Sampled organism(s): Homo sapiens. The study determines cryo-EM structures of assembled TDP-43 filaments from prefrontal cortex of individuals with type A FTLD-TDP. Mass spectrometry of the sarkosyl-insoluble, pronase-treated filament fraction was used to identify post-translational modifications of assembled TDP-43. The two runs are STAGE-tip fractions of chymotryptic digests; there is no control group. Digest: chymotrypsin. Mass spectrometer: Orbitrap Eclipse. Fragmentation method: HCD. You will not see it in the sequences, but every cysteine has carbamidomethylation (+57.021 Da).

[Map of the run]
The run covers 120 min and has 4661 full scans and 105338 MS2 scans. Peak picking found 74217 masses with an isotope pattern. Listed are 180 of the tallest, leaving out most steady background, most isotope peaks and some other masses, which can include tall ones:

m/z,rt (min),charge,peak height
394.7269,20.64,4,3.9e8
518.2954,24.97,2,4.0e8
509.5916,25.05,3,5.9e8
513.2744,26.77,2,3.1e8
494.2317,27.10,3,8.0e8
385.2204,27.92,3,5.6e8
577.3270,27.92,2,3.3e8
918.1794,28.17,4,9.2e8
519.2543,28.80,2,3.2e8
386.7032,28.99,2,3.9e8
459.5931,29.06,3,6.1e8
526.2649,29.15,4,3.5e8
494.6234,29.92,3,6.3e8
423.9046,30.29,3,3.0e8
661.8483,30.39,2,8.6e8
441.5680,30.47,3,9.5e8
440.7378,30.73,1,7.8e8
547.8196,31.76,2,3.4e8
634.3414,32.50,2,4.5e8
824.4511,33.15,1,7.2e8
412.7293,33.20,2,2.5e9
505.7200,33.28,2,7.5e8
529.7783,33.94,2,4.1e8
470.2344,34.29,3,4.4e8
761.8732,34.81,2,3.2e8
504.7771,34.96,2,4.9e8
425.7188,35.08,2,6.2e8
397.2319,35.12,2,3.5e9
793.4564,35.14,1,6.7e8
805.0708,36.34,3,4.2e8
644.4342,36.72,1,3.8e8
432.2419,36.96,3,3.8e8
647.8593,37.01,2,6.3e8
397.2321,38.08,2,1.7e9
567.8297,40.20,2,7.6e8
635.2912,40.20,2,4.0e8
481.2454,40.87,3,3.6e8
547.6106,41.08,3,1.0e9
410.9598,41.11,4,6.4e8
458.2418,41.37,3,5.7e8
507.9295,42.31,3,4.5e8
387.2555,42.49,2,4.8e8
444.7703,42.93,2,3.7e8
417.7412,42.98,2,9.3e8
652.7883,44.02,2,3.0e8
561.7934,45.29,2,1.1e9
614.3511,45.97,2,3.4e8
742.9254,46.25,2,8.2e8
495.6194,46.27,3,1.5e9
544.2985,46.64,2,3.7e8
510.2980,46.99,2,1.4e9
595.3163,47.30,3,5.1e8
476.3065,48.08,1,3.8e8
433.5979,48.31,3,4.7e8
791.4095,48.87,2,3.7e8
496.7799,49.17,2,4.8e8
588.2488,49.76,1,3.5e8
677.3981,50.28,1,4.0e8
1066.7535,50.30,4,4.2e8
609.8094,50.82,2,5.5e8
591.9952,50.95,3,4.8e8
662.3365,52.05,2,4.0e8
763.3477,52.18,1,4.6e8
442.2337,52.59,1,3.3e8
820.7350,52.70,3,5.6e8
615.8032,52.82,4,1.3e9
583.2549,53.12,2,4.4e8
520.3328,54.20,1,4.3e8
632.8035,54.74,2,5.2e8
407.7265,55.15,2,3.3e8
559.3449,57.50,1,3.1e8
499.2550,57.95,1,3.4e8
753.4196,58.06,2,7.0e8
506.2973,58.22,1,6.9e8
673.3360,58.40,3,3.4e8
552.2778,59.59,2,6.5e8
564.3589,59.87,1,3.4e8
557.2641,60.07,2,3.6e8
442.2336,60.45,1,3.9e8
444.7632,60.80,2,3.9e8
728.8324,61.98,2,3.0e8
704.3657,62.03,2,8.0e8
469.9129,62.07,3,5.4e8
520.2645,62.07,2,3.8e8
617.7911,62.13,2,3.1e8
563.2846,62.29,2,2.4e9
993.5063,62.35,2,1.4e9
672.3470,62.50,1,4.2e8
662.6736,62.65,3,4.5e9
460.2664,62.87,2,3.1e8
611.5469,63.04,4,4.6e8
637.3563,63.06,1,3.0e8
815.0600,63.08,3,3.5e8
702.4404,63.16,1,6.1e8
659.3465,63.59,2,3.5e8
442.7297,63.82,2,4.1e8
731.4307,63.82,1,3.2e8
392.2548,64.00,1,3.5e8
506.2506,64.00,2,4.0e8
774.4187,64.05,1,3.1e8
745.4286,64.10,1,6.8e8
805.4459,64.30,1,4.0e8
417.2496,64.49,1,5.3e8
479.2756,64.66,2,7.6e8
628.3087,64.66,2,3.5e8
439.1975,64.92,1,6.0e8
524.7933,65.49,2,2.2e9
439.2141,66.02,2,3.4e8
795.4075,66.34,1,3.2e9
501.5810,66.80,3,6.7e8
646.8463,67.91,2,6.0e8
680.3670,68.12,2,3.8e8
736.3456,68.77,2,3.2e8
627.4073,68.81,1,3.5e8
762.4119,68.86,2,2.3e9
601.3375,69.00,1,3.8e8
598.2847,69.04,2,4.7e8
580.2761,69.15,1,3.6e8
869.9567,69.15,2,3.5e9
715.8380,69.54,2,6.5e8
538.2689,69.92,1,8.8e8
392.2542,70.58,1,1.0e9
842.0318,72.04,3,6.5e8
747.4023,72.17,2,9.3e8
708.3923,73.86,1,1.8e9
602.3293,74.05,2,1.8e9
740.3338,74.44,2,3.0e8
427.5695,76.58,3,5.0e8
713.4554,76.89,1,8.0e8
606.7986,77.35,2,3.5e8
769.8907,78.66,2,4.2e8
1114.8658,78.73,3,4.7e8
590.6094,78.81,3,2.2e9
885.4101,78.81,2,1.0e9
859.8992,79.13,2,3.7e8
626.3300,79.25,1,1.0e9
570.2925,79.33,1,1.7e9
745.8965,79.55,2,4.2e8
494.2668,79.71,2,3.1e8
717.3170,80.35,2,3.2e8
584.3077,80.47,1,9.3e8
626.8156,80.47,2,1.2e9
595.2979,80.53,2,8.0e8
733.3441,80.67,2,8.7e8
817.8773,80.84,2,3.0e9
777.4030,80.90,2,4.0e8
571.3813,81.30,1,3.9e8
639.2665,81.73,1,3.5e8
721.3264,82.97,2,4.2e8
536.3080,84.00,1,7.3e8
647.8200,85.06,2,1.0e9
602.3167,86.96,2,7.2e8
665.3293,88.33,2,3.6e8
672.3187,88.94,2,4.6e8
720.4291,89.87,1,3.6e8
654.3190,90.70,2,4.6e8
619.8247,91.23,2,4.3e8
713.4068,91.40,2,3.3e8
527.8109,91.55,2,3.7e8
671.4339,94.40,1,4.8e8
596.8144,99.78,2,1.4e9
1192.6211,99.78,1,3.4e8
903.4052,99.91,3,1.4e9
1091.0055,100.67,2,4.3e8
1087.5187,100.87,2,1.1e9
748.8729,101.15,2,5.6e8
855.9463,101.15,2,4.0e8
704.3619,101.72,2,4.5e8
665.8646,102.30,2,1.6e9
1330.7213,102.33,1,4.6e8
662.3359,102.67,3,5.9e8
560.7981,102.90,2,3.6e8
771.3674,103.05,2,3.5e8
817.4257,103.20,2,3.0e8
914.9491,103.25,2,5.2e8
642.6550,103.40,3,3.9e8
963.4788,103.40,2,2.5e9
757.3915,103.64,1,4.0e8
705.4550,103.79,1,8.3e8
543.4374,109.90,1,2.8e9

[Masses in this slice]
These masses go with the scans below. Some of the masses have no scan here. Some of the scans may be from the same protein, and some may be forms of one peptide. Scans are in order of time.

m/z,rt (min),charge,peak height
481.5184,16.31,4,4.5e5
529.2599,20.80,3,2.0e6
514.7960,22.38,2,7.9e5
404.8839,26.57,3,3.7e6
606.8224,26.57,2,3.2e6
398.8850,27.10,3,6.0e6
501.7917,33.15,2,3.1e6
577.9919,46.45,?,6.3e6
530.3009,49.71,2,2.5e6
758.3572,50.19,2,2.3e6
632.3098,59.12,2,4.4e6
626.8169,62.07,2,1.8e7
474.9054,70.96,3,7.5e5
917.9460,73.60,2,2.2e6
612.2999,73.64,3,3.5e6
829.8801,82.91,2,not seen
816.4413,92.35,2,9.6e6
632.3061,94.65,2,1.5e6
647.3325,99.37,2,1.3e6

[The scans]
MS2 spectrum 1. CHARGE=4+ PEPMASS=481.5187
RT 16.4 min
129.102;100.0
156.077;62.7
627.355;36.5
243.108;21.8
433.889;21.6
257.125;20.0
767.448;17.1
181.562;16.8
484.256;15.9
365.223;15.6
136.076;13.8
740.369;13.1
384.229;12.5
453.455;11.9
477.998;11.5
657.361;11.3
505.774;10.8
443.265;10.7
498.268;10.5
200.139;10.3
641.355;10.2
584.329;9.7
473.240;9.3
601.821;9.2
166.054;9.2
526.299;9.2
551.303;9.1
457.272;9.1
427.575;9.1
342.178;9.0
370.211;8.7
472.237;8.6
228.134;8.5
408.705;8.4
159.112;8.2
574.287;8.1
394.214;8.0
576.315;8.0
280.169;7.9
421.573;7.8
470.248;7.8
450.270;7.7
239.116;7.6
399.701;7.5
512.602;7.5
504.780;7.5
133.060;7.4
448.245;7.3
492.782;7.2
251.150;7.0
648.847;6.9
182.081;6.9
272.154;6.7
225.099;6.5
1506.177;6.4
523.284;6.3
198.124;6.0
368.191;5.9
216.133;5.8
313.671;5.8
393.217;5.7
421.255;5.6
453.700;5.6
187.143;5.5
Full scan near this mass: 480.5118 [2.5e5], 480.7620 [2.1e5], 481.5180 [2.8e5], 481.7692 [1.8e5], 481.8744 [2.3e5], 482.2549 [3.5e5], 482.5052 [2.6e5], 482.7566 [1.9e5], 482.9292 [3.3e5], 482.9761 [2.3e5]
Top candidate: GSKNRTIGVAAKNQQITH
Match probability: 99%
Fragment matches:
129.102;100.0 = ?
156.077;62.7 = y1
627.355;36.5 = ?
243.108;21.8 = ?
433.889;21.6 = ?
257.125;20.0 = y2
767.448;17.1 = ?
181.562;16.8 = ?
484.256;15.9 = ?
365.223;15.6 = ?
136.076;13.8 = ?
740.369;13.1 = y6
384.229;12.5 = ?
453.455;11.9 = ?
477.998;11.5 = ?
657.361;11.3 = ?
505.774;10.8 = y9^2
443.265;10.7 = ?
498.268;10.5 = y4
200.139;10.3 = ?
641.355;10.2 = ?
584.329;9.7 = ?
473.240;9.3 = ?
601.821;9.2 = ?
166.054;9.2 = ?
526.299;9.2 = ?
551.303;9.1 = ?
457.272;9.1 = b9^2
427.575;9.1 = ?
342.178;9.0 = ?
370.211;8.7 = y3
472.237;8.6 = ?
228.134;8.5 = int. GVA
408.705;8.4 = ?
159.112;8.2 = ?
574.287;8.1 = ?
394.214;8.0 = ?
576.315;8.0 = ?
280.169;7.9 = ?
421.573;7.8 = ?
470.248;7.8 = y8^2
450.270;7.7 = ?
239.116;7.6 = y2-18
399.701;7.5 = ?
512.602;7.5 = ?
504.780;7.5 = ?
133.060;7.4 = ?
448.245;7.3 = ?
492.782;7.2 = b10^2
251.150;7.0 = ?
648.847;6.9 = ?
182.081;6.9 = ?
272.154;6.7 = b5^2
225.099;6.5 = ?
1506.177;6.4 = ?
523.284;6.3 = ?
198.124;6.0 = ?
368.191;5.9 = ?
216.133;5.8 = ?
313.671;5.8 = y5^2
393.217;5.7 = ?
421.255;5.6 = ?
453.700;5.6 = ?
187.143;5.5 = ?

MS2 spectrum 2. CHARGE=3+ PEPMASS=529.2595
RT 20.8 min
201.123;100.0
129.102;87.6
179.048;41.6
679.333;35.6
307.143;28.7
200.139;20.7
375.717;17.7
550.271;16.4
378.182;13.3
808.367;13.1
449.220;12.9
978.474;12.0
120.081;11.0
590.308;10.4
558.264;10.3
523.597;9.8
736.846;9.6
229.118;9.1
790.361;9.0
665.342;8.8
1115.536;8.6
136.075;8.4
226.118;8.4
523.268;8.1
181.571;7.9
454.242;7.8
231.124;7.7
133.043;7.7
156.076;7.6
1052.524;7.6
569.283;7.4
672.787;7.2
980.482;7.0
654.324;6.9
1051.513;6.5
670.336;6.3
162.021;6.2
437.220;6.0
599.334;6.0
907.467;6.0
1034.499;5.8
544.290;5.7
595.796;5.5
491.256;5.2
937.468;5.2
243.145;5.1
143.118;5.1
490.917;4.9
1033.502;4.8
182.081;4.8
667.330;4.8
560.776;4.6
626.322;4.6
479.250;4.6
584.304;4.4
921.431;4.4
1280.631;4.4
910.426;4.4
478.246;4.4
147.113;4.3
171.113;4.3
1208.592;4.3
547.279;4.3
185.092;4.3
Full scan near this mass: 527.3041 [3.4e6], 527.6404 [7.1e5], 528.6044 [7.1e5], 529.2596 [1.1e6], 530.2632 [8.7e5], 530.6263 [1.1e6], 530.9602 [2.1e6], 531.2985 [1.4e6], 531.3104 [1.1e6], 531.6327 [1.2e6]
Top candidate: DINKHGLEETAAKC
Match probability: 99%
Fragment matches:
201.123;100.0 = a2
129.102;87.6 = ?
179.048;41.6 = y1
679.333;35.6 = y12^2
307.143;28.7 = y2
200.139;20.7 = int. AK
375.717;17.7 = ?
550.271;16.4 = y5
378.182;13.3 = y3
808.367;13.1 = y7
449.220;12.9 = y4
978.474;12.0 = y9
120.081;11.0 = ?
590.308;10.4 = b5-18
558.264;10.3 = y10^2
523.597;9.8 = ?
736.846;9.6 = ?
229.118;9.1 = b2
790.361;9.0 = ?
665.342;8.8 = b6
1115.536;8.6 = y10
136.075;8.4 = ?
226.118;8.4 = ?
523.268;8.1 = ?
181.571;7.9 = ?
454.242;7.8 = b8^2
231.124;7.7 = ?
133.043;7.7 = immonium C(cam)
156.076;7.6 = ?
1052.524;7.6 = ?
569.283;7.4 = b10^2
672.787;7.2 = ?
980.482;7.0 = ?
654.324;6.9 = ?
1051.513;6.5 = ?
670.336;6.3 = y12-18^2
162.021;6.2 = ?
437.220;6.0 = ?
599.334;6.0 = ?
907.467;6.0 = b8
1034.499;5.8 = ?
544.290;5.7 = ?
595.796;5.5 = b11-18^2
491.256;5.2 = y13^3 M+1
937.468;5.2 = ?
243.145;5.1 = int. NK
143.118;5.1 = int. GL-28
490.917;4.9 = y13^3
1033.502;4.8 = ?
182.081;4.8 = ?
667.330;4.8 = ?
560.776;4.6 = b10-17^2
626.322;4.6 = ?
479.250;4.6 = ?
584.304;4.4 = ?
921.431;4.4 = y8
1280.631;4.4 = ?
910.426;4.4 = ?
478.246;4.4 = ?
147.113;4.3 = ?
171.113;4.3 = int. GL
1208.592;4.3 = b11
547.279;4.3 = ?
185.092;4.3 = ?

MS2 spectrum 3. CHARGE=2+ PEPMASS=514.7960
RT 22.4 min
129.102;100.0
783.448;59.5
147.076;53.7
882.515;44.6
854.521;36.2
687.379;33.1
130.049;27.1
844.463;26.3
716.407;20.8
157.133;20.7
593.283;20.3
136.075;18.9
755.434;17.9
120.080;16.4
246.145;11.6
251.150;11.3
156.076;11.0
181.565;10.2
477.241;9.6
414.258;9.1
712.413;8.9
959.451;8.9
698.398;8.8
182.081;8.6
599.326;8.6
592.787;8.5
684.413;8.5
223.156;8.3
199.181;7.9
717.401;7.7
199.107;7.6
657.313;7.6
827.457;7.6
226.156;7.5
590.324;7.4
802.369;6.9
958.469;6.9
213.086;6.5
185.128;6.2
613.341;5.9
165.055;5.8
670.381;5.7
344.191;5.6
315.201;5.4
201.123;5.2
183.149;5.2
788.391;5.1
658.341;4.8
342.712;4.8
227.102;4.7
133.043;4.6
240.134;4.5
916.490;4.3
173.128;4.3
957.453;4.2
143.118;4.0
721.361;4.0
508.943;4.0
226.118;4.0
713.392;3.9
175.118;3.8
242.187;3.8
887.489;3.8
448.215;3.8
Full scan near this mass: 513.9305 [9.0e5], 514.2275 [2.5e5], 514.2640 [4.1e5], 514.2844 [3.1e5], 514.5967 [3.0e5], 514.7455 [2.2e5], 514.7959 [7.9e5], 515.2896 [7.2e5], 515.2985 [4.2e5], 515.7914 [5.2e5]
Top candidate: ALQGRSVAVQ
Match probability: 99%
Fragment matches:
129.102;100.0 = ?
783.448;59.5 = b8
147.076;53.7 = y1
882.515;44.6 = b9
854.521;36.2 = a9
687.379;33.1 = ?
130.049;27.1 = y1-17
844.463;26.3 = y8
716.407;20.8 = y7
157.133;20.7 = a2
593.283;20.3 = ?
136.075;18.9 = ?
755.434;17.9 = ?
120.080;16.4 = ?
246.145;11.6 = y2
251.150;11.3 = ?
156.076;11.0 = ?
181.565;10.2 = ?
477.241;9.6 = ?
414.258;9.1 = ?
712.413;8.9 = b7
959.451;8.9 = ?
698.398;8.8 = y7-18
182.081;8.6 = ?
599.326;8.6 = ?
592.787;8.5 = ?
684.413;8.5 = a7
223.156;8.3 = ?
199.181;7.9 = ?
717.401;7.7 = ?
199.107;7.6 = ?
657.313;7.6 = ?
827.457;7.6 = ?
226.156;7.5 = ?
590.324;7.4 = ?
802.369;6.9 = ?
958.469;6.9 = ?
213.086;6.5 = ?
185.128;6.2 = b2
613.341;5.9 = b6
165.055;5.8 = ?
670.381;5.7 = ?
344.191;5.6 = ?
315.201;5.4 = ?
201.123;5.2 = ?
183.149;5.2 = ?
788.391;5.1 = ?
658.341;4.8 = ?
342.712;4.8 = ?
227.102;4.7 = ?
133.043;4.6 = ?
240.134;4.5 = ?
916.490;4.3 = ?
173.128;4.3 = ?
957.453;4.2 = ?
143.118;4.0 = ?
721.361;4.0 = ?
508.943;4.0 = ?
226.118;4.0 = ?
713.392;3.9 = ?
175.118;3.8 = ?
242.187;3.8 = ?
887.489;3.8 = ?
448.215;3.8 = ?

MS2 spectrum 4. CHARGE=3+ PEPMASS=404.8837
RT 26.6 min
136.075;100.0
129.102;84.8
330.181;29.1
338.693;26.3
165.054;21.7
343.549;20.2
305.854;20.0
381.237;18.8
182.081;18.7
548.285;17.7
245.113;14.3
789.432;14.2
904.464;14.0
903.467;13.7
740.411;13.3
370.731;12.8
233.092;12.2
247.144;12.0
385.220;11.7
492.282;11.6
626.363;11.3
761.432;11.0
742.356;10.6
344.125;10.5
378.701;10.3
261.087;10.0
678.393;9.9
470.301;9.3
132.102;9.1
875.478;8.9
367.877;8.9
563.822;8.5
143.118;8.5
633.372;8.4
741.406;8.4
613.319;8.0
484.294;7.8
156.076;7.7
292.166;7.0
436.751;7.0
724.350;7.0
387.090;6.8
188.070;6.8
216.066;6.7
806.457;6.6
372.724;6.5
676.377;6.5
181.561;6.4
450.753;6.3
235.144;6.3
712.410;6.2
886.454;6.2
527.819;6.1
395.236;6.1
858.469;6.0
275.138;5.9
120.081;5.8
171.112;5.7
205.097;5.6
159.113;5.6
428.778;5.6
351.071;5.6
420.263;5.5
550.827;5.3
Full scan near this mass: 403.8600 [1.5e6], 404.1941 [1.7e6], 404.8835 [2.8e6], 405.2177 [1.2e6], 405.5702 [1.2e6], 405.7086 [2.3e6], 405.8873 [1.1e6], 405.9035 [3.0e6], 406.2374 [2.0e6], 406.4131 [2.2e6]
Top candidate: KYVERIQNY
Match probability: 99%
Fragment matches:
136.075;100.0 = immonium Y
129.102;84.8 = ?
330.181;29.1 = b5-17^2
338.693;26.3 = b5^2
165.054;21.7 = ?
343.549;20.2 = ?
305.854;20.0 = ?
381.237;18.8 = ?
182.081;18.7 = y1
548.285;17.7 = int. YVER
245.113;14.3 = ?
789.432;14.2 = ?
904.464;14.0 = y7-18 M+1
903.467;13.7 = y7-18
740.411;13.3 = ?
370.731;12.8 = ?
233.092;12.2 = ?
247.144;12.0 = ?
385.220;11.7 = int. VER
492.282;11.6 = ?
626.363;11.3 = ?
761.432;11.0 = ?
742.356;10.6 = ?
344.125;10.5 = ?
378.701;10.3 = ?
261.087;10.0 = ?
678.393;9.9 = ?
470.301;9.3 = ?
132.102;9.1 = ?
875.478;8.9 = ?
367.877;8.9 = ?
563.822;8.5 = ?
143.118;8.5 = ?
633.372;8.4 = ?
741.406;8.4 = ?
613.319;8.0 = ?
484.294;7.8 = ?
156.076;7.7 = ?
292.166;7.0 = b2
436.751;7.0 = ?
724.350;7.0 = ?
387.090;6.8 = ?
188.070;6.8 = ?
216.066;6.7 = ?
806.457;6.6 = ?
372.724;6.5 = ?
676.377;6.5 = b5
181.561;6.4 = ?
450.753;6.3 = b7-17^2
235.144;6.3 = ?
712.410;6.2 = ?
886.454;6.2 = ?
527.819;6.1 = ?
395.236;6.1 = b6^2
858.469;6.0 = ?
275.138;5.9 = b2-17
120.081;5.8 = ?
171.112;5.7 = ?
205.097;5.6 = ?
159.113;5.6 = ?
428.778;5.6 = ?
351.071;5.6 = ?
420.263;5.5 = ?
550.827;5.3 = ?

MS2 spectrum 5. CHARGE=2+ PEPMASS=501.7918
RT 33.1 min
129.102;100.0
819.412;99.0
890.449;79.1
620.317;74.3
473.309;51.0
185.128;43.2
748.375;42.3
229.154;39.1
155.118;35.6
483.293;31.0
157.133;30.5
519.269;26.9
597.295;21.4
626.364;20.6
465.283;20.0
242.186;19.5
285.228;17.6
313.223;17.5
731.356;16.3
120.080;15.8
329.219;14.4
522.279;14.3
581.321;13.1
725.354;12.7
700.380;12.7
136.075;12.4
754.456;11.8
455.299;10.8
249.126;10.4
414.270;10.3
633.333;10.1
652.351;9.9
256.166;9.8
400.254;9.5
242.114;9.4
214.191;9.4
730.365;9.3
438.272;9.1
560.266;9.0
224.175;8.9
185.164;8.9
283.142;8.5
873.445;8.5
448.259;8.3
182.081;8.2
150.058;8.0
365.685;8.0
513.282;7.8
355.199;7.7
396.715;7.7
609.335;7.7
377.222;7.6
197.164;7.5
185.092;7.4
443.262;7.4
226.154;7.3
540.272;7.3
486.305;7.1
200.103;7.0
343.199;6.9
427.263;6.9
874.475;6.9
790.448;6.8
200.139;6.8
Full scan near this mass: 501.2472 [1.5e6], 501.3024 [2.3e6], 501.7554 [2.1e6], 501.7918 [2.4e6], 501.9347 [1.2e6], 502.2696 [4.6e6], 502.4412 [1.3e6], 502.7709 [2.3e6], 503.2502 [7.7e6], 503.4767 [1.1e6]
Top candidate: KNGGVGIKVM
Match probability: 85%
Fragment matches:
129.102;100.0 = ?
819.412;99.0 = ?
890.449;79.1 = ?
620.317;74.3 = ?
473.309;51.0 = ?
185.128;43.2 = ?
748.375;42.3 = ?
229.154;39.1 = ?
155.118;35.6 = ?
483.293;31.0 = ?
157.133;30.5 = ?
519.269;26.9 = ?
597.295;21.4 = ?
626.364;20.6 = b7
465.283;20.0 = ?
242.186;19.5 = ?
285.228;17.6 = ?
313.223;17.5 = ?
731.356;16.3 = ?
120.080;15.8 = ?
329.219;14.4 = ?
522.279;14.3 = ?
581.321;13.1 = ?
725.354;12.7 = ?
700.380;12.7 = ?
136.075;12.4 = ?
754.456;11.8 = b8
455.299;10.8 = ?
249.126;10.4 = y2
414.270;10.3 = ?
633.333;10.1 = ?
652.351;9.9 = ?
256.166;9.8 = ?
400.254;9.5 = ?
242.114;9.4 = ?
214.191;9.4 = ?
730.365;9.3 = ?
438.272;9.1 = ?
560.266;9.0 = ?
224.175;8.9 = ?
185.164;8.9 = ?
283.142;8.5 = b3-17
873.445;8.5 = ?
448.259;8.3 = ?
182.081;8.2 = ?
150.058;8.0 = y1
365.685;8.0 = ?
513.282;7.8 = b6
355.199;7.7 = ?
396.715;7.7 = ?
609.335;7.7 = b7-17
377.222;7.6 = y3
197.164;7.5 = ?
185.092;7.4 = ?
443.262;7.4 = ?
226.154;7.3 = ?
540.272;7.3 = ?
486.305;7.1 = ?
200.103;7.0 = ?
343.199;6.9 = ?
427.263;6.9 = b9^2
874.475;6.9 = y9
790.448;6.8 = ?
200.139;6.8 = ?

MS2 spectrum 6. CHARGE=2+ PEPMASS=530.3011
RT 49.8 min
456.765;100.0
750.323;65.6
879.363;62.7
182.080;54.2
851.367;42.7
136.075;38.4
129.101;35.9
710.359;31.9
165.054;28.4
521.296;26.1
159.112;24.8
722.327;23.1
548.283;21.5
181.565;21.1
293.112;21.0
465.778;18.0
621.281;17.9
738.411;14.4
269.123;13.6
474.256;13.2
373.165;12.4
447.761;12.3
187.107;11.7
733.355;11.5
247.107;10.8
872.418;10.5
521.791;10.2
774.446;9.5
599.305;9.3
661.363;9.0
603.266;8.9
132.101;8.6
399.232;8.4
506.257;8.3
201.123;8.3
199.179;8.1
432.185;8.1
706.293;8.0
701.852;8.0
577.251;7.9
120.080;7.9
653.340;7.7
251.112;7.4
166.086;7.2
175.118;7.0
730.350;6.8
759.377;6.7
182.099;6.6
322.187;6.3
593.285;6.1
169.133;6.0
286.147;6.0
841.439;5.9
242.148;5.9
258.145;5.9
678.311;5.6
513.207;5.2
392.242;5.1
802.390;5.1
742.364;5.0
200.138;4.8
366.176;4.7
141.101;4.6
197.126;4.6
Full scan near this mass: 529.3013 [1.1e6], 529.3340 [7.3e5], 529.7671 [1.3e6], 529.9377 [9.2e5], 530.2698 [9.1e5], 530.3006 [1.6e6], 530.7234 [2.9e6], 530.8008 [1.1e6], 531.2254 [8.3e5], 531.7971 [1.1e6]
Top candidate: ERILPERF
Match probability: 99%
Fragment matches:
456.765;100.0 = y7-18^2
750.323;65.6 = ?
879.363;62.7 = ?
182.080;54.2 = ?
851.367;42.7 = ?
136.075;38.4 = ?
129.101;35.9 = ?
710.359;31.9 = ?
165.054;28.4 = ?
521.296;26.1 = prec-18^2
159.112;24.8 = ?
722.327;23.1 = ?
548.283;21.5 = y4
181.565;21.1 = ?
293.112;21.0 = ?
465.778;18.0 = y7^2
621.281;17.9 = ?
738.411;14.4 = b6
269.123;13.6 = b2-17
474.256;13.2 = ?
373.165;12.4 = ?
447.761;12.3 = b7^2
187.107;11.7 = ?
733.355;11.5 = ?
247.107;10.8 = ?
872.418;10.5 = ?
521.791;10.2 = prec-17^2
774.446;9.5 = y6
599.305;9.3 = ?
661.363;9.0 = y5
603.266;8.9 = ?
132.101;8.6 = ?
399.232;8.4 = b3
506.257;8.3 = ?
201.123;8.3 = ?
199.179;8.1 = ?
432.185;8.1 = ?
706.293;8.0 = ?
701.852;8.0 = ?
577.251;7.9 = ?
120.080;7.9 = immonium F
653.340;7.7 = ?
251.112;7.4 = ?
166.086;7.2 = y1
175.118;7.0 = ?
730.350;6.8 = ?
759.377;6.7 = ?
182.099;6.6 = ?
322.187;6.3 = y2
593.285;6.1 = ?
169.133;6.0 = ?
286.147;6.0 = b2
841.439;5.9 = ?
242.148;5.9 = ?
258.145;5.9 = ?
678.311;5.6 = ?
513.207;5.2 = ?
392.242;5.1 = ?
802.390;5.1 = ?
742.364;5.0 = ?
200.138;4.8 = ?
366.176;4.7 = ?
141.101;4.6 = ?
197.126;4.6 = ?

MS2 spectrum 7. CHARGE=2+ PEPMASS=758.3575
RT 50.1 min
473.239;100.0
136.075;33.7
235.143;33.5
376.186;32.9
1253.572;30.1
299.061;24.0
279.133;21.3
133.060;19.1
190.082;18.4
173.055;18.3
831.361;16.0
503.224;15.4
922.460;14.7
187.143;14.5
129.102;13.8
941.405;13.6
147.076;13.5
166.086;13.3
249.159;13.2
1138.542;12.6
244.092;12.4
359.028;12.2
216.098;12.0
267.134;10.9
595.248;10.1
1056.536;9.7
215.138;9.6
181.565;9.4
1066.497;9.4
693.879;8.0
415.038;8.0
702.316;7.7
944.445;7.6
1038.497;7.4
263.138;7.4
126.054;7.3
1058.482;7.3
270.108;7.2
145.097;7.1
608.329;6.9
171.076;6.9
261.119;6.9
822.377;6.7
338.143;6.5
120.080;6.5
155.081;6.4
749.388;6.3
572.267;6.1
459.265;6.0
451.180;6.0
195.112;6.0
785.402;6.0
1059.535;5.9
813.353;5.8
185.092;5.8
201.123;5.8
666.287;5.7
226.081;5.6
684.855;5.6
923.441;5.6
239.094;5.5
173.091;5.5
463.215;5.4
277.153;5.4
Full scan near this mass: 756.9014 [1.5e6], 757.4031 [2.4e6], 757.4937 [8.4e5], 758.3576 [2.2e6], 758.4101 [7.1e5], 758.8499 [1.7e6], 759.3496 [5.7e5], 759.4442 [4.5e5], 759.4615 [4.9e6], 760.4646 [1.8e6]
Top candidate: LTNENIEQAHEAF
Match probability: 90%
Fragment matches:
473.239;100.0 = ?
136.075;33.7 = ?
235.143;33.5 = ?
376.186;32.9 = ?
1253.572;30.1 = ?
299.061;24.0 = ?
279.133;21.3 = ?
133.060;19.1 = ?
190.082;18.4 = ?
173.055;18.3 = ?
831.361;16.0 = y7
503.224;15.4 = y4
922.460;14.7 = ?
187.143;14.5 = a2
129.102;13.8 = ?
941.405;13.6 = ?
147.076;13.5 = ?
166.086;13.3 = y1
249.159;13.2 = ?
1138.542;12.6 = ?
244.092;12.4 = ?
359.028;12.2 = ?
216.098;12.0 = ?
267.134;10.9 = ?
595.248;10.1 = ?
1056.536;9.7 = ?
215.138;9.6 = b2
181.565;9.4 = ?
1066.497;9.4 = ?
693.879;8.0 = ?
415.038;8.0 = ?
702.316;7.7 = y6
944.445;7.6 = y8
1038.497;7.4 = ?
263.138;7.4 = ?
126.054;7.3 = ?
1058.482;7.3 = y9
270.108;7.2 = ?
145.097;7.1 = ?
608.329;6.9 = ?
171.076;6.9 = ?
261.119;6.9 = ?
822.377;6.7 = ?
338.143;6.5 = ?
120.080;6.5 = immonium F
155.081;6.4 = ?
749.388;6.3 = ?
572.267;6.1 = b5
459.265;6.0 = ?
451.180;6.0 = ?
195.112;6.0 = ?
785.402;6.0 = ?
1059.535;5.9 = ?
813.353;5.8 = y7-18
185.092;5.8 = ?
201.123;5.8 = ?
666.287;5.7 = ?
226.081;5.6 = ?
684.855;5.6 = ?
923.441;5.6 = ?
239.094;5.5 = ?
173.091;5.5 = ?
463.215;5.4 = ?
277.153;5.4 = ?

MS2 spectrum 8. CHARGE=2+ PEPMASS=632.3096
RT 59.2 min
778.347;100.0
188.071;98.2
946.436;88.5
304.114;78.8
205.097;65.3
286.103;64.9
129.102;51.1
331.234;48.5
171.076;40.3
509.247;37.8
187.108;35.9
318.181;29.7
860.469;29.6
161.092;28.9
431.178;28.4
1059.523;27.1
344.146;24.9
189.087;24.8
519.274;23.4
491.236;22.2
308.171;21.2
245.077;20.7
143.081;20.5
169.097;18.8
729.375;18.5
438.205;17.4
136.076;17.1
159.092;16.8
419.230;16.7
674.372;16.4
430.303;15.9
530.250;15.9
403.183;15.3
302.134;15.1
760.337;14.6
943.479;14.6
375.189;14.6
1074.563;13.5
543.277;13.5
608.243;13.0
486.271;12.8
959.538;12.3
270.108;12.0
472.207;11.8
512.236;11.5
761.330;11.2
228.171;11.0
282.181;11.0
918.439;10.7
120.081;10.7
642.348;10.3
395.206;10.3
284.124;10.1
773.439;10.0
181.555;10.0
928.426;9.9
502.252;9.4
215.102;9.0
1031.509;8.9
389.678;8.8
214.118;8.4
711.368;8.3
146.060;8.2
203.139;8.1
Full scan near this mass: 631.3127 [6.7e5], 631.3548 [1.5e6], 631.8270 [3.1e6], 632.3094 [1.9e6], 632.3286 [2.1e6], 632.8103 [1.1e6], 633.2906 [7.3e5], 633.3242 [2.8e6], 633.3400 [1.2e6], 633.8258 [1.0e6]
Top candidate: AVHSNPGDPALW
Match probability: 99%
Fragment matches:
778.347;100.0 = b8
188.071;98.2 = ?
946.436;88.5 = b10
304.114;78.8 = ?
205.097;65.3 = y1
286.103;64.9 = ?
129.102;51.1 = ?
331.234;48.5 = ?
171.076;40.3 = ?
509.247;37.8 = b5
187.108;35.9 = ?
318.181;29.7 = y2
860.469;29.6 = ?
161.092;28.9 = ?
431.178;28.4 = ?
1059.523;27.1 = b11
344.146;24.9 = ?
189.087;24.8 = ?
519.274;23.4 = ?
491.236;22.2 = b5-18
308.171;21.2 = b3
245.077;20.7 = ?
143.081;20.5 = ?
169.097;18.8 = ?
729.375;18.5 = ?
438.205;17.4 = b9^2
136.076;17.1 = ?
159.092;16.8 = immonium W
419.230;16.7 = ?
674.372;16.4 = ?
430.303;15.9 = ?
530.250;15.9 = ?
403.183;15.3 = ?
302.134;15.1 = ?
760.337;14.6 = b8-18
943.479;14.6 = ?
375.189;14.6 = ?
1074.563;13.5 = ?
543.277;13.5 = ?
608.243;13.0 = ?
486.271;12.8 = y4
959.538;12.3 = ?
270.108;12.0 = int. PGD
472.207;11.8 = ?
512.236;11.5 = ?
761.330;11.2 = ?
228.171;11.0 = ?
282.181;11.0 = int. PAL
918.439;10.7 = a10
120.081;10.7 = ?
642.348;10.3 = ?
395.206;10.3 = b4
284.124;10.1 = int. DPA
773.439;10.0 = ?
181.555;10.0 = ?
928.426;9.9 = b10-18
502.252;9.4 = ?
215.102;9.0 = ?
1031.509;8.9 = ?
389.678;8.8 = b8^2
214.118;8.4 = ?
711.368;8.3 = ?
146.060;8.2 = ?
203.139;8.1 = ?

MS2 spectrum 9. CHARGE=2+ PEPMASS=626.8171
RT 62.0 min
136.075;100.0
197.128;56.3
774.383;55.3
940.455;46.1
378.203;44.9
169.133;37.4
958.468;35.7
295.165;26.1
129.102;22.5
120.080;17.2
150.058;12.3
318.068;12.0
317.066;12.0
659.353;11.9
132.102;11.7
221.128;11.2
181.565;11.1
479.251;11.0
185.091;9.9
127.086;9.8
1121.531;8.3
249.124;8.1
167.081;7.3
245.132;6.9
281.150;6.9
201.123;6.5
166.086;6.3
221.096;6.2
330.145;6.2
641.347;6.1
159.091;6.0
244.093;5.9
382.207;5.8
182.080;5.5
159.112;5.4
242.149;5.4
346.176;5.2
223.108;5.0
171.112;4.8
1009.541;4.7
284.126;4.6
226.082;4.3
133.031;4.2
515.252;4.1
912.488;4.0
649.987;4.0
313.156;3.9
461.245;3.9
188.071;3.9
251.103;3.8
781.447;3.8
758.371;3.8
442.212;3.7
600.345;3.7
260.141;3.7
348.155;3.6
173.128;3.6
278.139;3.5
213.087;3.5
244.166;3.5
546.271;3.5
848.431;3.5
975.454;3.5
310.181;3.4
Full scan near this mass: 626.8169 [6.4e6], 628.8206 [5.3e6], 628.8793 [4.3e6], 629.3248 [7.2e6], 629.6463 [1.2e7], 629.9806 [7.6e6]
Top candidate: KMAQSLDPSYL
Match probability: 99%
Fragment matches:
136.075;100.0 = immonium Y
197.128;56.3 = ?
774.383;55.3 = b7
940.455;46.1 = b9-18
378.203;44.9 = ?
169.133;37.4 = ?
958.468;35.7 = b9
295.165;26.1 = y2
129.102;22.5 = ?
120.080;17.2 = ?
150.058;12.3 = ?
318.068;12.0 = ?
317.066;12.0 = ?
659.353;11.9 = b6
132.102;11.7 = y1
221.128;11.2 = ?
181.565;11.1 = ?
479.251;11.0 = y4
185.091;9.9 = int. PS
127.086;9.8 = ?
1121.531;8.3 = b10
249.124;8.1 = ?
167.081;7.3 = int. PS-18
245.132;6.9 = ?
281.150;6.9 = ?
201.123;6.5 = int. SL
166.086;6.3 = ?
221.096;6.2 = ?
330.145;6.2 = int. PSY-18
641.347;6.1 = b6-18
159.091;6.0 = ?
244.093;5.9 = ?
382.207;5.8 = ?
182.080;5.5 = ?
159.112;5.4 = ?
242.149;5.4 = ?
346.176;5.2 = ?
223.108;5.0 = int. SY-28
171.112;4.8 = ?
1009.541;4.7 = ?
284.126;4.6 = ?
226.082;4.3 = ?
133.031;4.2 = ?
515.252;4.1 = ?
912.488;4.0 = ?
649.987;4.0 = ?
313.156;3.9 = ?
461.245;3.9 = ?
188.071;3.9 = ?
251.103;3.8 = int. SY
781.447;3.8 = ?
758.371;3.8 = ?
442.212;3.7 = b4-17
600.345;3.7 = ?
260.141;3.7 = b2
348.155;3.6 = int. PSY
173.128;3.6 = int. SL-28
278.139;3.5 = ?
213.087;3.5 = int. DP
244.166;3.5 = ?
546.271;3.5 = b5
848.431;3.5 = ?
975.454;3.5 = ?
310.181;3.4 = ?

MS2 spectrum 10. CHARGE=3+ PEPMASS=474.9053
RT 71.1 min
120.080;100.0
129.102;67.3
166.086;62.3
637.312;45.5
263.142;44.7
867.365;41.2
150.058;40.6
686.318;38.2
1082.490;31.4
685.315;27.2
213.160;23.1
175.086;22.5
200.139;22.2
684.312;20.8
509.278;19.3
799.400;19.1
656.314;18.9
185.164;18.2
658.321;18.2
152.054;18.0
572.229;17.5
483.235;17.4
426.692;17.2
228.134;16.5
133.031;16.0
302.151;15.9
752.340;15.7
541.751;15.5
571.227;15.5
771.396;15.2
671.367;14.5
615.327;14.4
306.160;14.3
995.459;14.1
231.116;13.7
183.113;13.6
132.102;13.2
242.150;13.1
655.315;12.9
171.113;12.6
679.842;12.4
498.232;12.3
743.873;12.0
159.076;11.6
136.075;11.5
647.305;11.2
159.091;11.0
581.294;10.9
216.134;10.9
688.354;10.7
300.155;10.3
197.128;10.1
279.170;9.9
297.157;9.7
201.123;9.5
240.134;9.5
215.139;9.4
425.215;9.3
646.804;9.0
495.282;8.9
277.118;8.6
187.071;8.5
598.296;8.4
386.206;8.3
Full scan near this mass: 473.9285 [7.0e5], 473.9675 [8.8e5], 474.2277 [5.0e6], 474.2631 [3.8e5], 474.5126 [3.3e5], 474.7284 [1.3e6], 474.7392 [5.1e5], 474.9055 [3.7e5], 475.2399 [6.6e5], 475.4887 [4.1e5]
Top candidate: INLSKDDWREF
Match probability: 99%
Fragment matches:
120.080;100.0 = immonium F
129.102;67.3 = ?
166.086;62.3 = y1
637.312;45.5 = y4
263.142;44.7 = ?
867.365;41.2 = y6
150.058;40.6 = ?
686.318;38.2 = ?
1082.490;31.4 = y8
685.315;27.2 = ?
213.160;23.1 = ?
175.086;22.5 = ?
200.139;22.2 = a2
684.312;20.8 = ?
509.278;19.3 = ?
799.400;19.1 = ?
656.314;18.9 = ?
185.164;18.2 = ?
658.321;18.2 = ?
152.054;18.0 = ?
572.229;17.5 = ?
483.235;17.4 = ?
426.692;17.2 = ?
228.134;16.5 = b2
133.031;16.0 = ?
302.151;15.9 = ?
752.340;15.7 = y5
541.751;15.5 = y8^2
571.227;15.5 = ?
771.396;15.2 = ?
671.367;14.5 = b6
615.327;14.4 = ?
306.160;14.3 = ?
995.459;14.1 = y7
231.116;13.7 = ?
183.113;13.6 = ?
132.102;13.2 = ?
242.150;13.1 = ?
655.315;12.9 = y10^2
171.113;12.6 = ?
679.842;12.4 = ?
498.232;12.3 = y7^2
743.873;12.0 = ?
159.076;11.6 = ?
136.075;11.5 = ?
647.305;11.2 = y10-17^2 M+1
159.091;11.0 = immonium W
581.294;10.9 = ?
216.134;10.9 = ?
688.354;10.7 = ?
300.155;10.3 = ?
197.128;10.1 = ?
279.170;9.9 = ?
297.157;9.7 = ?
201.123;9.5 = ?
240.134;9.5 = ?
215.139;9.4 = ?
425.215;9.3 = ?
646.804;9.0 = y10-17^2
495.282;8.9 = ?
277.118;8.6 = y2-18
187.071;8.5 = ?
598.296;8.4 = y9^2
386.206;8.3 = ?

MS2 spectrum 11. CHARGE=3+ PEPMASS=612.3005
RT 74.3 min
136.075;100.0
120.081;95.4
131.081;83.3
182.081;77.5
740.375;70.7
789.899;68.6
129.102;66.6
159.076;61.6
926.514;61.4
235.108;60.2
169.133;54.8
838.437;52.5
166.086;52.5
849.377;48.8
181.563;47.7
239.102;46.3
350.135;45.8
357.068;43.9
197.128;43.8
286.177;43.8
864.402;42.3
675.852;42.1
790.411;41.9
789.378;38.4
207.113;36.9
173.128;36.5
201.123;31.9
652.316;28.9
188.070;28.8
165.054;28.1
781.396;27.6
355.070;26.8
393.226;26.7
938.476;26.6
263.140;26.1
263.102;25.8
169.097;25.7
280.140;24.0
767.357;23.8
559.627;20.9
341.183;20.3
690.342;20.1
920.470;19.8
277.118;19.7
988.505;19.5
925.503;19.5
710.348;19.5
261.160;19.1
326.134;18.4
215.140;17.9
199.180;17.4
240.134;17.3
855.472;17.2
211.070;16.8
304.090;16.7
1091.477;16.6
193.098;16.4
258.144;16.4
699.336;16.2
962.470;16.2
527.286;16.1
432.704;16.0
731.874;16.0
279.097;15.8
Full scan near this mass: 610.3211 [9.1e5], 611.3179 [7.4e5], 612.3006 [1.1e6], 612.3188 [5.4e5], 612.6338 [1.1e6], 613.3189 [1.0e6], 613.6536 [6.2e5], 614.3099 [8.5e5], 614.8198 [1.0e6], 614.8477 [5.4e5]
Top candidate: SAVSASIKDEKFFENY
Match probability: 90%
Fragment matches:
136.075;100.0 = immonium Y
120.081;95.4 = immonium F
131.081;83.3 = a2
182.081;77.5 = y1
740.375;70.7 = ?
789.899;68.6 = ?
129.102;66.6 = ?
159.076;61.6 = b2
926.514;61.4 = ?
235.108;60.2 = ?
169.133;54.8 = ?
838.437;52.5 = ?
166.086;52.5 = ?
849.377;48.8 = ?
181.563;47.7 = ?
239.102;46.3 = ?
350.135;45.8 = ?
357.068;43.9 = ?
197.128;43.8 = ?
286.177;43.8 = ?
864.402;42.3 = ?
675.852;42.1 = ?
790.411;41.9 = ?
789.378;38.4 = y13^2
207.113;36.9 = ?
173.128;36.5 = ?
201.123;31.9 = ?
652.316;28.9 = ?
188.070;28.8 = ?
165.054;28.1 = ?
781.396;27.6 = ?
355.070;26.8 = ?
393.226;26.7 = ?
938.476;26.6 = ?
263.140;26.1 = ?
263.102;25.8 = ?
169.097;25.7 = ?
280.140;24.0 = ?
767.357;23.8 = ?
559.627;20.9 = ?
341.183;20.3 = ?
690.342;20.1 = ?
920.470;19.8 = ?
277.118;19.7 = ?
988.505;19.5 = b10
925.503;19.5 = ?
710.348;19.5 = y11^2
261.160;19.1 = ?
326.134;18.4 = ?
215.140;17.9 = ?
199.180;17.4 = ?
240.134;17.3 = b3-18
855.472;17.2 = ?
211.070;16.8 = ?
304.090;16.7 = ?
1091.477;16.6 = y8
193.098;16.4 = ?
258.144;16.4 = b3
699.336;16.2 = ?
962.470;16.2 = ?
527.286;16.1 = ?
432.704;16.0 = ?
731.874;16.0 = ?
279.097;15.8 = y2-17

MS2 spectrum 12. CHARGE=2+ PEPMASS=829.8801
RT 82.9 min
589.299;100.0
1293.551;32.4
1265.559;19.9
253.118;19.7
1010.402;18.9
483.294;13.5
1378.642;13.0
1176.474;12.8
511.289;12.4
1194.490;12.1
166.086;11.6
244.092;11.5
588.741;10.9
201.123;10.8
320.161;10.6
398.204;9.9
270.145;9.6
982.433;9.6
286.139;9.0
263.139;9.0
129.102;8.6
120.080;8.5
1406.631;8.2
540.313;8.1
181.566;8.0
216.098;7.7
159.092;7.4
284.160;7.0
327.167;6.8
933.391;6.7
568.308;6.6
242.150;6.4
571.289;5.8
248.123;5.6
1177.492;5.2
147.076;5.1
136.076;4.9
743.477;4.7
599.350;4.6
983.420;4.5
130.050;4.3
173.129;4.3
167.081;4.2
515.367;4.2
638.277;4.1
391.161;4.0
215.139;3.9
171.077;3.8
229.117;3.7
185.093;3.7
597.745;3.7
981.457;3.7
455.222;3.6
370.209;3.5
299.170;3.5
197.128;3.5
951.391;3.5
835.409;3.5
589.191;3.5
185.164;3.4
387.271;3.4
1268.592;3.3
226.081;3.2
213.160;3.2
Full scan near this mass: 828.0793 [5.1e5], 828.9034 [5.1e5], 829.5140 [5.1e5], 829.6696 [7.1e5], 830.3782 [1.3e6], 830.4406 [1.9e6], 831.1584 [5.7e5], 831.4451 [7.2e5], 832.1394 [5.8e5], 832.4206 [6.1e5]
Top candidate: NEFSDRCTPSVISF
Match probability: 99%
Fragment matches:
589.299;100.0 = ?
1293.551;32.4 = b11
1265.559;19.9 = a11
253.118;19.7 = y2
1010.402;18.9 = b8
483.294;13.5 = ?
1378.642;13.0 = a12
1176.474;12.8 = b10-18
511.289;12.4 = ?
1194.490;12.1 = b10
166.086;11.6 = y1
244.092;11.5 = b2
588.741;10.9 = b10-18^2
201.123;10.8 = ?
320.161;10.6 = ?
398.204;9.9 = ?
270.145;9.6 = ?
982.433;9.6 = ?
286.139;9.0 = int. TPS
263.139;9.0 = ?
129.102;8.6 = ?
120.080;8.5 = immonium F
1406.631;8.2 = b12
540.313;8.1 = ?
181.566;8.0 = ?
216.098;7.7 = a2
159.092;7.4 = ?
284.160;7.0 = int. PSV
327.167;6.8 = ?
933.391;6.7 = ?
568.308;6.6 = ?
242.150;6.4 = ?
571.289;5.8 = ?
248.123;5.6 = ?
1177.492;5.2 = ?
147.076;5.1 = ?
136.076;4.9 = ?
743.477;4.7 = ?
599.350;4.6 = ?
983.420;4.5 = ?
130.050;4.3 = ?
173.129;4.3 = ?
167.081;4.2 = ?
515.367;4.2 = ?
638.277;4.1 = b11-18^2
391.161;4.0 = b3
215.139;3.9 = ?
171.077;3.8 = ?
229.117;3.7 = ?
185.093;3.7 = ?
597.745;3.7 = b10^2
981.457;3.7 = ?
455.222;3.6 = ?
370.209;3.5 = ?
299.170;3.5 = ?
197.128;3.5 = ?
951.391;3.5 = ?
835.409;3.5 = ?
589.191;3.5 = ?
185.164;3.4 = ?
387.271;3.4 = ?
1268.592;3.3 = y11
226.081;3.2 = b2-18
213.160;3.2 = ?

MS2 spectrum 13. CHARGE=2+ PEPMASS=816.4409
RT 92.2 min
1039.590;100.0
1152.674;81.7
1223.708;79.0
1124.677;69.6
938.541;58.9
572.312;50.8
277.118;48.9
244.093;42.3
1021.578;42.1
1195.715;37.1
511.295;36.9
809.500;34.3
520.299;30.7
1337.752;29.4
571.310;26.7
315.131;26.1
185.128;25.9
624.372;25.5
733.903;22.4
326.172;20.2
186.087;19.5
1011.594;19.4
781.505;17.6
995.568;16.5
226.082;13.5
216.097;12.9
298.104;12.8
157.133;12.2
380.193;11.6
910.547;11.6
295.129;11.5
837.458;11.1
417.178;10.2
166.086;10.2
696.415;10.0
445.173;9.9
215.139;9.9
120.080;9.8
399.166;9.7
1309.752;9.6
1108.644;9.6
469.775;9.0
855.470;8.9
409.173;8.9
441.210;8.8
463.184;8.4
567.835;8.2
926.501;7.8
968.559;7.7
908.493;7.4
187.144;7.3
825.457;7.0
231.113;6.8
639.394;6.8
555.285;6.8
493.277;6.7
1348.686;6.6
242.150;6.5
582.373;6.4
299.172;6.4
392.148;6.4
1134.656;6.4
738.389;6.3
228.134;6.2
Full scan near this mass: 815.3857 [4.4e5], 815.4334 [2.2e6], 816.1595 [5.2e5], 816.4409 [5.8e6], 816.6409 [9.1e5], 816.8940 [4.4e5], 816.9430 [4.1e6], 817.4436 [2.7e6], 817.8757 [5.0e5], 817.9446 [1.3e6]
Top candidate: IAVARAGGIETIANEF
Match probability: 99%
Fragment matches:
1039.590;100.0 = b11
1152.674;81.7 = b12
1223.708;79.0 = b13
1124.677;69.6 = a12
938.541;58.9 = b10
572.312;50.8 = ?
277.118;48.9 = y2-18
244.093;42.3 = int. NE
1021.578;42.1 = b11-18
1195.715;37.1 = a13
511.295;36.9 = b11-18^2
809.500;34.3 = b9
520.299;30.7 = b11^2
1337.752;29.4 = b14
571.310;26.7 = ?
315.131;26.1 = int. ANE
185.128;25.9 = b2
624.372;25.5 = ?
733.903;22.4 = b15^2
326.172;20.2 = ?
186.087;19.5 = int. AN
1011.594;19.4 = a11
781.505;17.6 = a9
995.568;16.5 = ?
226.082;13.5 = int. NE-18
216.097;12.9 = int. NE-28
298.104;12.8 = ?
157.133;12.2 = a2
380.193;11.6 = ?
910.547;11.6 = a10
295.129;11.5 = y2
837.458;11.1 = ?
417.178;10.2 = ?
166.086;10.2 = y1
696.415;10.0 = b8
445.173;9.9 = ?
215.139;9.9 = int. TI
120.080;9.8 = immonium F
399.166;9.7 = ?
1309.752;9.6 = a14
1108.644;9.6 = ?
469.775;9.0 = b10^2
855.470;8.9 = ?
409.173;8.9 = y3
441.210;8.8 = ?
463.184;8.4 = y4-17
567.835;8.2 = b12-18^2
926.501;7.8 = ?
968.559;7.7 = ?
908.493;7.4 = ?
187.144;7.3 = int. TI-28
825.457;7.0 = ?
231.113;6.8 = ?
639.394;6.8 = b7
555.285;6.8 = ?
493.277;6.7 = ?
1348.686;6.6 = y13
242.150;6.5 = int. AVA
582.373;6.4 = b6
299.172;6.4 = int. IAN
392.148;6.4 = y3-17
1134.656;6.4 = b12-18
738.389;6.3 = ?
228.134;6.2 = int. GGI

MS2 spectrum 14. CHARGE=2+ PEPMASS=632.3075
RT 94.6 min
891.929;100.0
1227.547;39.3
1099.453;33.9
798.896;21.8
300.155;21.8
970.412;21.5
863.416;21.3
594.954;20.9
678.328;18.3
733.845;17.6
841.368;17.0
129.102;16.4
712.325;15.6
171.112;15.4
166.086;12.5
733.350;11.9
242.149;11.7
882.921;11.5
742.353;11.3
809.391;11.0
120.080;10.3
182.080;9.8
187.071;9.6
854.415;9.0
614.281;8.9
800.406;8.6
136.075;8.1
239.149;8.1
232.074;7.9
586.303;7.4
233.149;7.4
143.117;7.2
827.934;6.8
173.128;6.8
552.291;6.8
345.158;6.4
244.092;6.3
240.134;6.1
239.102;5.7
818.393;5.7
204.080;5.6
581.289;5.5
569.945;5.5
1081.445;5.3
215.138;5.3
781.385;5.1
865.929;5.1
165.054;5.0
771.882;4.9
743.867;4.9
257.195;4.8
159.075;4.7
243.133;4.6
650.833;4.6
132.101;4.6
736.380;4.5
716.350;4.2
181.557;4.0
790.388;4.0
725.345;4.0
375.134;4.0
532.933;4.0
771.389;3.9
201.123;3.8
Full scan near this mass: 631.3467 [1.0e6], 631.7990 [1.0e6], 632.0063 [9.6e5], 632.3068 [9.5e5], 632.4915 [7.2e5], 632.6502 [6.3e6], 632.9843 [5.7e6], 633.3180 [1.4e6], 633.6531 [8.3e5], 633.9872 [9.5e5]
Top candidate: CALGLAMQDATL
Match probability: 90%
Fragment matches:
891.929;100.0 = ?
1227.547;39.3 = ?
1099.453;33.9 = ?
798.896;21.8 = ?
300.155;21.8 = ?
970.412;21.5 = ?
863.416;21.3 = ?
594.954;20.9 = ?
678.328;18.3 = ?
733.845;17.6 = ?
841.368;17.0 = ?
129.102;16.4 = ?
712.325;15.6 = ?
171.112;15.4 = ?
166.086;12.5 = ?
733.350;11.9 = ?
242.149;11.7 = ?
882.921;11.5 = ?
742.353;11.3 = ?
809.391;11.0 = ?
120.080;10.3 = ?
182.080;9.8 = ?
187.071;9.6 = ?
854.415;9.0 = ?
614.281;8.9 = ?
800.406;8.6 = ?
136.075;8.1 = ?
239.149;8.1 = ?
232.074;7.9 = b2
586.303;7.4 = b6
233.149;7.4 = y2
143.117;7.2 = ?
827.934;6.8 = ?
173.128;6.8 = ?
552.291;6.8 = ?
345.158;6.4 = b3
244.092;6.3 = ?
240.134;6.1 = ?
239.102;5.7 = ?
818.393;5.7 = ?
204.080;5.6 = a2
581.289;5.5 = ?
569.945;5.5 = ?
1081.445;5.3 = ?
215.138;5.3 = y2-18
781.385;5.1 = ?
865.929;5.1 = ?
165.054;5.0 = ?
771.882;4.9 = ?
743.867;4.9 = ?
257.195;4.8 = ?
159.075;4.7 = ?
243.133;4.6 = ?
650.833;4.6 = ?
132.101;4.6 = y1
736.380;4.5 = ?
716.350;4.2 = ?
181.557;4.0 = ?
790.388;4.0 = ?
725.345;4.0 = ?
375.134;4.0 = ?
532.933;4.0 = ?
771.389;3.9 = ?
201.123;3.8 = ?
Probably mixed in: LGELQKKEEEMRQMF (3+, m/z 632.65): 166.09 -> y1; 171.11 -> b2; 300.16 -> b3; 581.29 -> y4; 712.33 -> y5; 841.37 -> y6; 970.41 -> y7; 1099.45 -> y8; 1227.55 -> y9

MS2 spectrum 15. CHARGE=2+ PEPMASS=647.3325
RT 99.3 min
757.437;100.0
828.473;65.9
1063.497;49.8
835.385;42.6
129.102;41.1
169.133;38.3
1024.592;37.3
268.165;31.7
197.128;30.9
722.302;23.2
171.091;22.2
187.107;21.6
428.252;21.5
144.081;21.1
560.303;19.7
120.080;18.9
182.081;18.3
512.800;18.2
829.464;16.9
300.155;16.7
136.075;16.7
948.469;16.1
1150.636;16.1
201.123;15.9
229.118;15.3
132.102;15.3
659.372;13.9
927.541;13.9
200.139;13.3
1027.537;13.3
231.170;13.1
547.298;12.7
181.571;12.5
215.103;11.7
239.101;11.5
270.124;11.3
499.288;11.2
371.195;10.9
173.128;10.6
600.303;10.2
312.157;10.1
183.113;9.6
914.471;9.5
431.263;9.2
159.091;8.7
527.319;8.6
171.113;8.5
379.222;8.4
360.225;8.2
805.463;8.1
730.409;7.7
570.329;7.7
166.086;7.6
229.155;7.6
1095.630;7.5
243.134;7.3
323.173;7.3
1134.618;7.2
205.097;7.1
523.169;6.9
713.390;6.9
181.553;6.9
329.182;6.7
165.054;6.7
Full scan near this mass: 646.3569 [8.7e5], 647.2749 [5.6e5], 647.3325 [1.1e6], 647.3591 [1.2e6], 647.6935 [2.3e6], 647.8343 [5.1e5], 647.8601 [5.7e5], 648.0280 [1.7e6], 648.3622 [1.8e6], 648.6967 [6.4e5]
Top candidate: AKDDYELIDVL
Match probability: 99%
Fragment matches:
757.437;100.0 = ?
828.473;65.9 = ?
1063.497;49.8 = b9
835.385;42.6 = b7
129.102;41.1 = ?
169.133;38.3 = ?
1024.592;37.3 = ?
268.165;31.7 = ?
197.128;30.9 = ?
722.302;23.2 = b6
171.091;22.2 = ?
187.107;21.6 = ?
428.252;21.5 = ?
144.081;21.1 = ?
560.303;19.7 = ?
120.080;18.9 = ?
182.081;18.3 = ?
512.800;18.2 = ?
829.464;16.9 = ?
300.155;16.7 = ?
136.075;16.7 = immonium Y
948.469;16.1 = b8
1150.636;16.1 = ?
201.123;15.9 = ?
229.118;15.3 = ?
132.102;15.3 = y1
659.372;13.9 = ?
927.541;13.9 = ?
200.139;13.3 = b2
1027.537;13.3 = ?
231.170;13.1 = y2
547.298;12.7 = ?
181.571;12.5 = ?
215.103;11.7 = ?
239.101;11.5 = ?
270.124;11.3 = ?
499.288;11.2 = ?
371.195;10.9 = ?
173.128;10.6 = ?
600.303;10.2 = ?
312.157;10.1 = ?
183.113;9.6 = b2-17
914.471;9.5 = ?
431.263;9.2 = ?
159.091;8.7 = ?
527.319;8.6 = ?
171.113;8.5 = ?
379.222;8.4 = ?
360.225;8.2 = ?
805.463;8.1 = ?
730.409;7.7 = ?
570.329;7.7 = ?
166.086;7.6 = ?
229.155;7.6 = ?
1095.630;7.5 = ?
243.134;7.3 = ?
323.173;7.3 = ?
1134.618;7.2 = ?
205.097;7.1 = ?
523.169;6.9 = ?
713.390;6.9 = ?
181.553;6.9 = ?
329.182;6.7 = ?
165.054;6.7 = ?

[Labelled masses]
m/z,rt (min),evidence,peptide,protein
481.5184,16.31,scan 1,GSKNRTIGVAAKNQQITH,HSPH1
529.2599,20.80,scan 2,DINKHGLEETAAKC,HSD17B11
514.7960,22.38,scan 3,ALQGRSVAVQ,SKIC3
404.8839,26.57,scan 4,KYVERIQNY,SKIC3
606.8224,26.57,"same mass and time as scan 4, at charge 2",KYVERIQNY,SKIC3
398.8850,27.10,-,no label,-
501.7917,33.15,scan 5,KNGGVGIKVM,HSPH1
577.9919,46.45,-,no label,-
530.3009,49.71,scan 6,ERILPERF,HSD17B11
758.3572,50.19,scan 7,LTNENIEQAHEAF,SKIC3
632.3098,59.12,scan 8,AVHSNPGDPALW,SKIC3
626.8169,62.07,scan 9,KMAQSLDPSYL,SKIC3
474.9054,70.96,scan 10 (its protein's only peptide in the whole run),INLSKDDWREF,PDE1C (rests on one peptide)
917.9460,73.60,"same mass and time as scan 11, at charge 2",SAVSASIKDEKFFENY,SKIC3
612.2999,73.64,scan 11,SAVSASIKDEKFFENY,SKIC3
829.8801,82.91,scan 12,NEFSDRCTPSVISF,HSPH1
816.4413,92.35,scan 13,IAVARAGGIETIANEF,HSPH1
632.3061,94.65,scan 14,CALGLAMQDATL,SKIC3
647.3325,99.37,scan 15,AKDDYELIDVL,SKIC3

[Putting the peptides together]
- Scans 1, 5, 12 and 13: 4 peptides of Heat shock protein 105 kDa (HSPH1, Q92598). These scans cover residues 15-59 and 95-104 of its 858 residues.
- Scans 2 and 6: 2 peptides of Estradiol 17-beta-dehydrogenase 11 (HSD17B11, Q8NBQ5). These scans cover residues 67-80 and 270-277 of its 300 residues.
- Scans 3, 4, 7, 8, 9, 11, 14 and 15: 8 peptides of Superkiller complex protein 3 (SKIC3, Q6PGP7). These scans cover residues 872-895, 971-979, 1129-1140, 1170-1179, 1185-1196, 1305-1320 and 1532-1542 of its 1564 residues.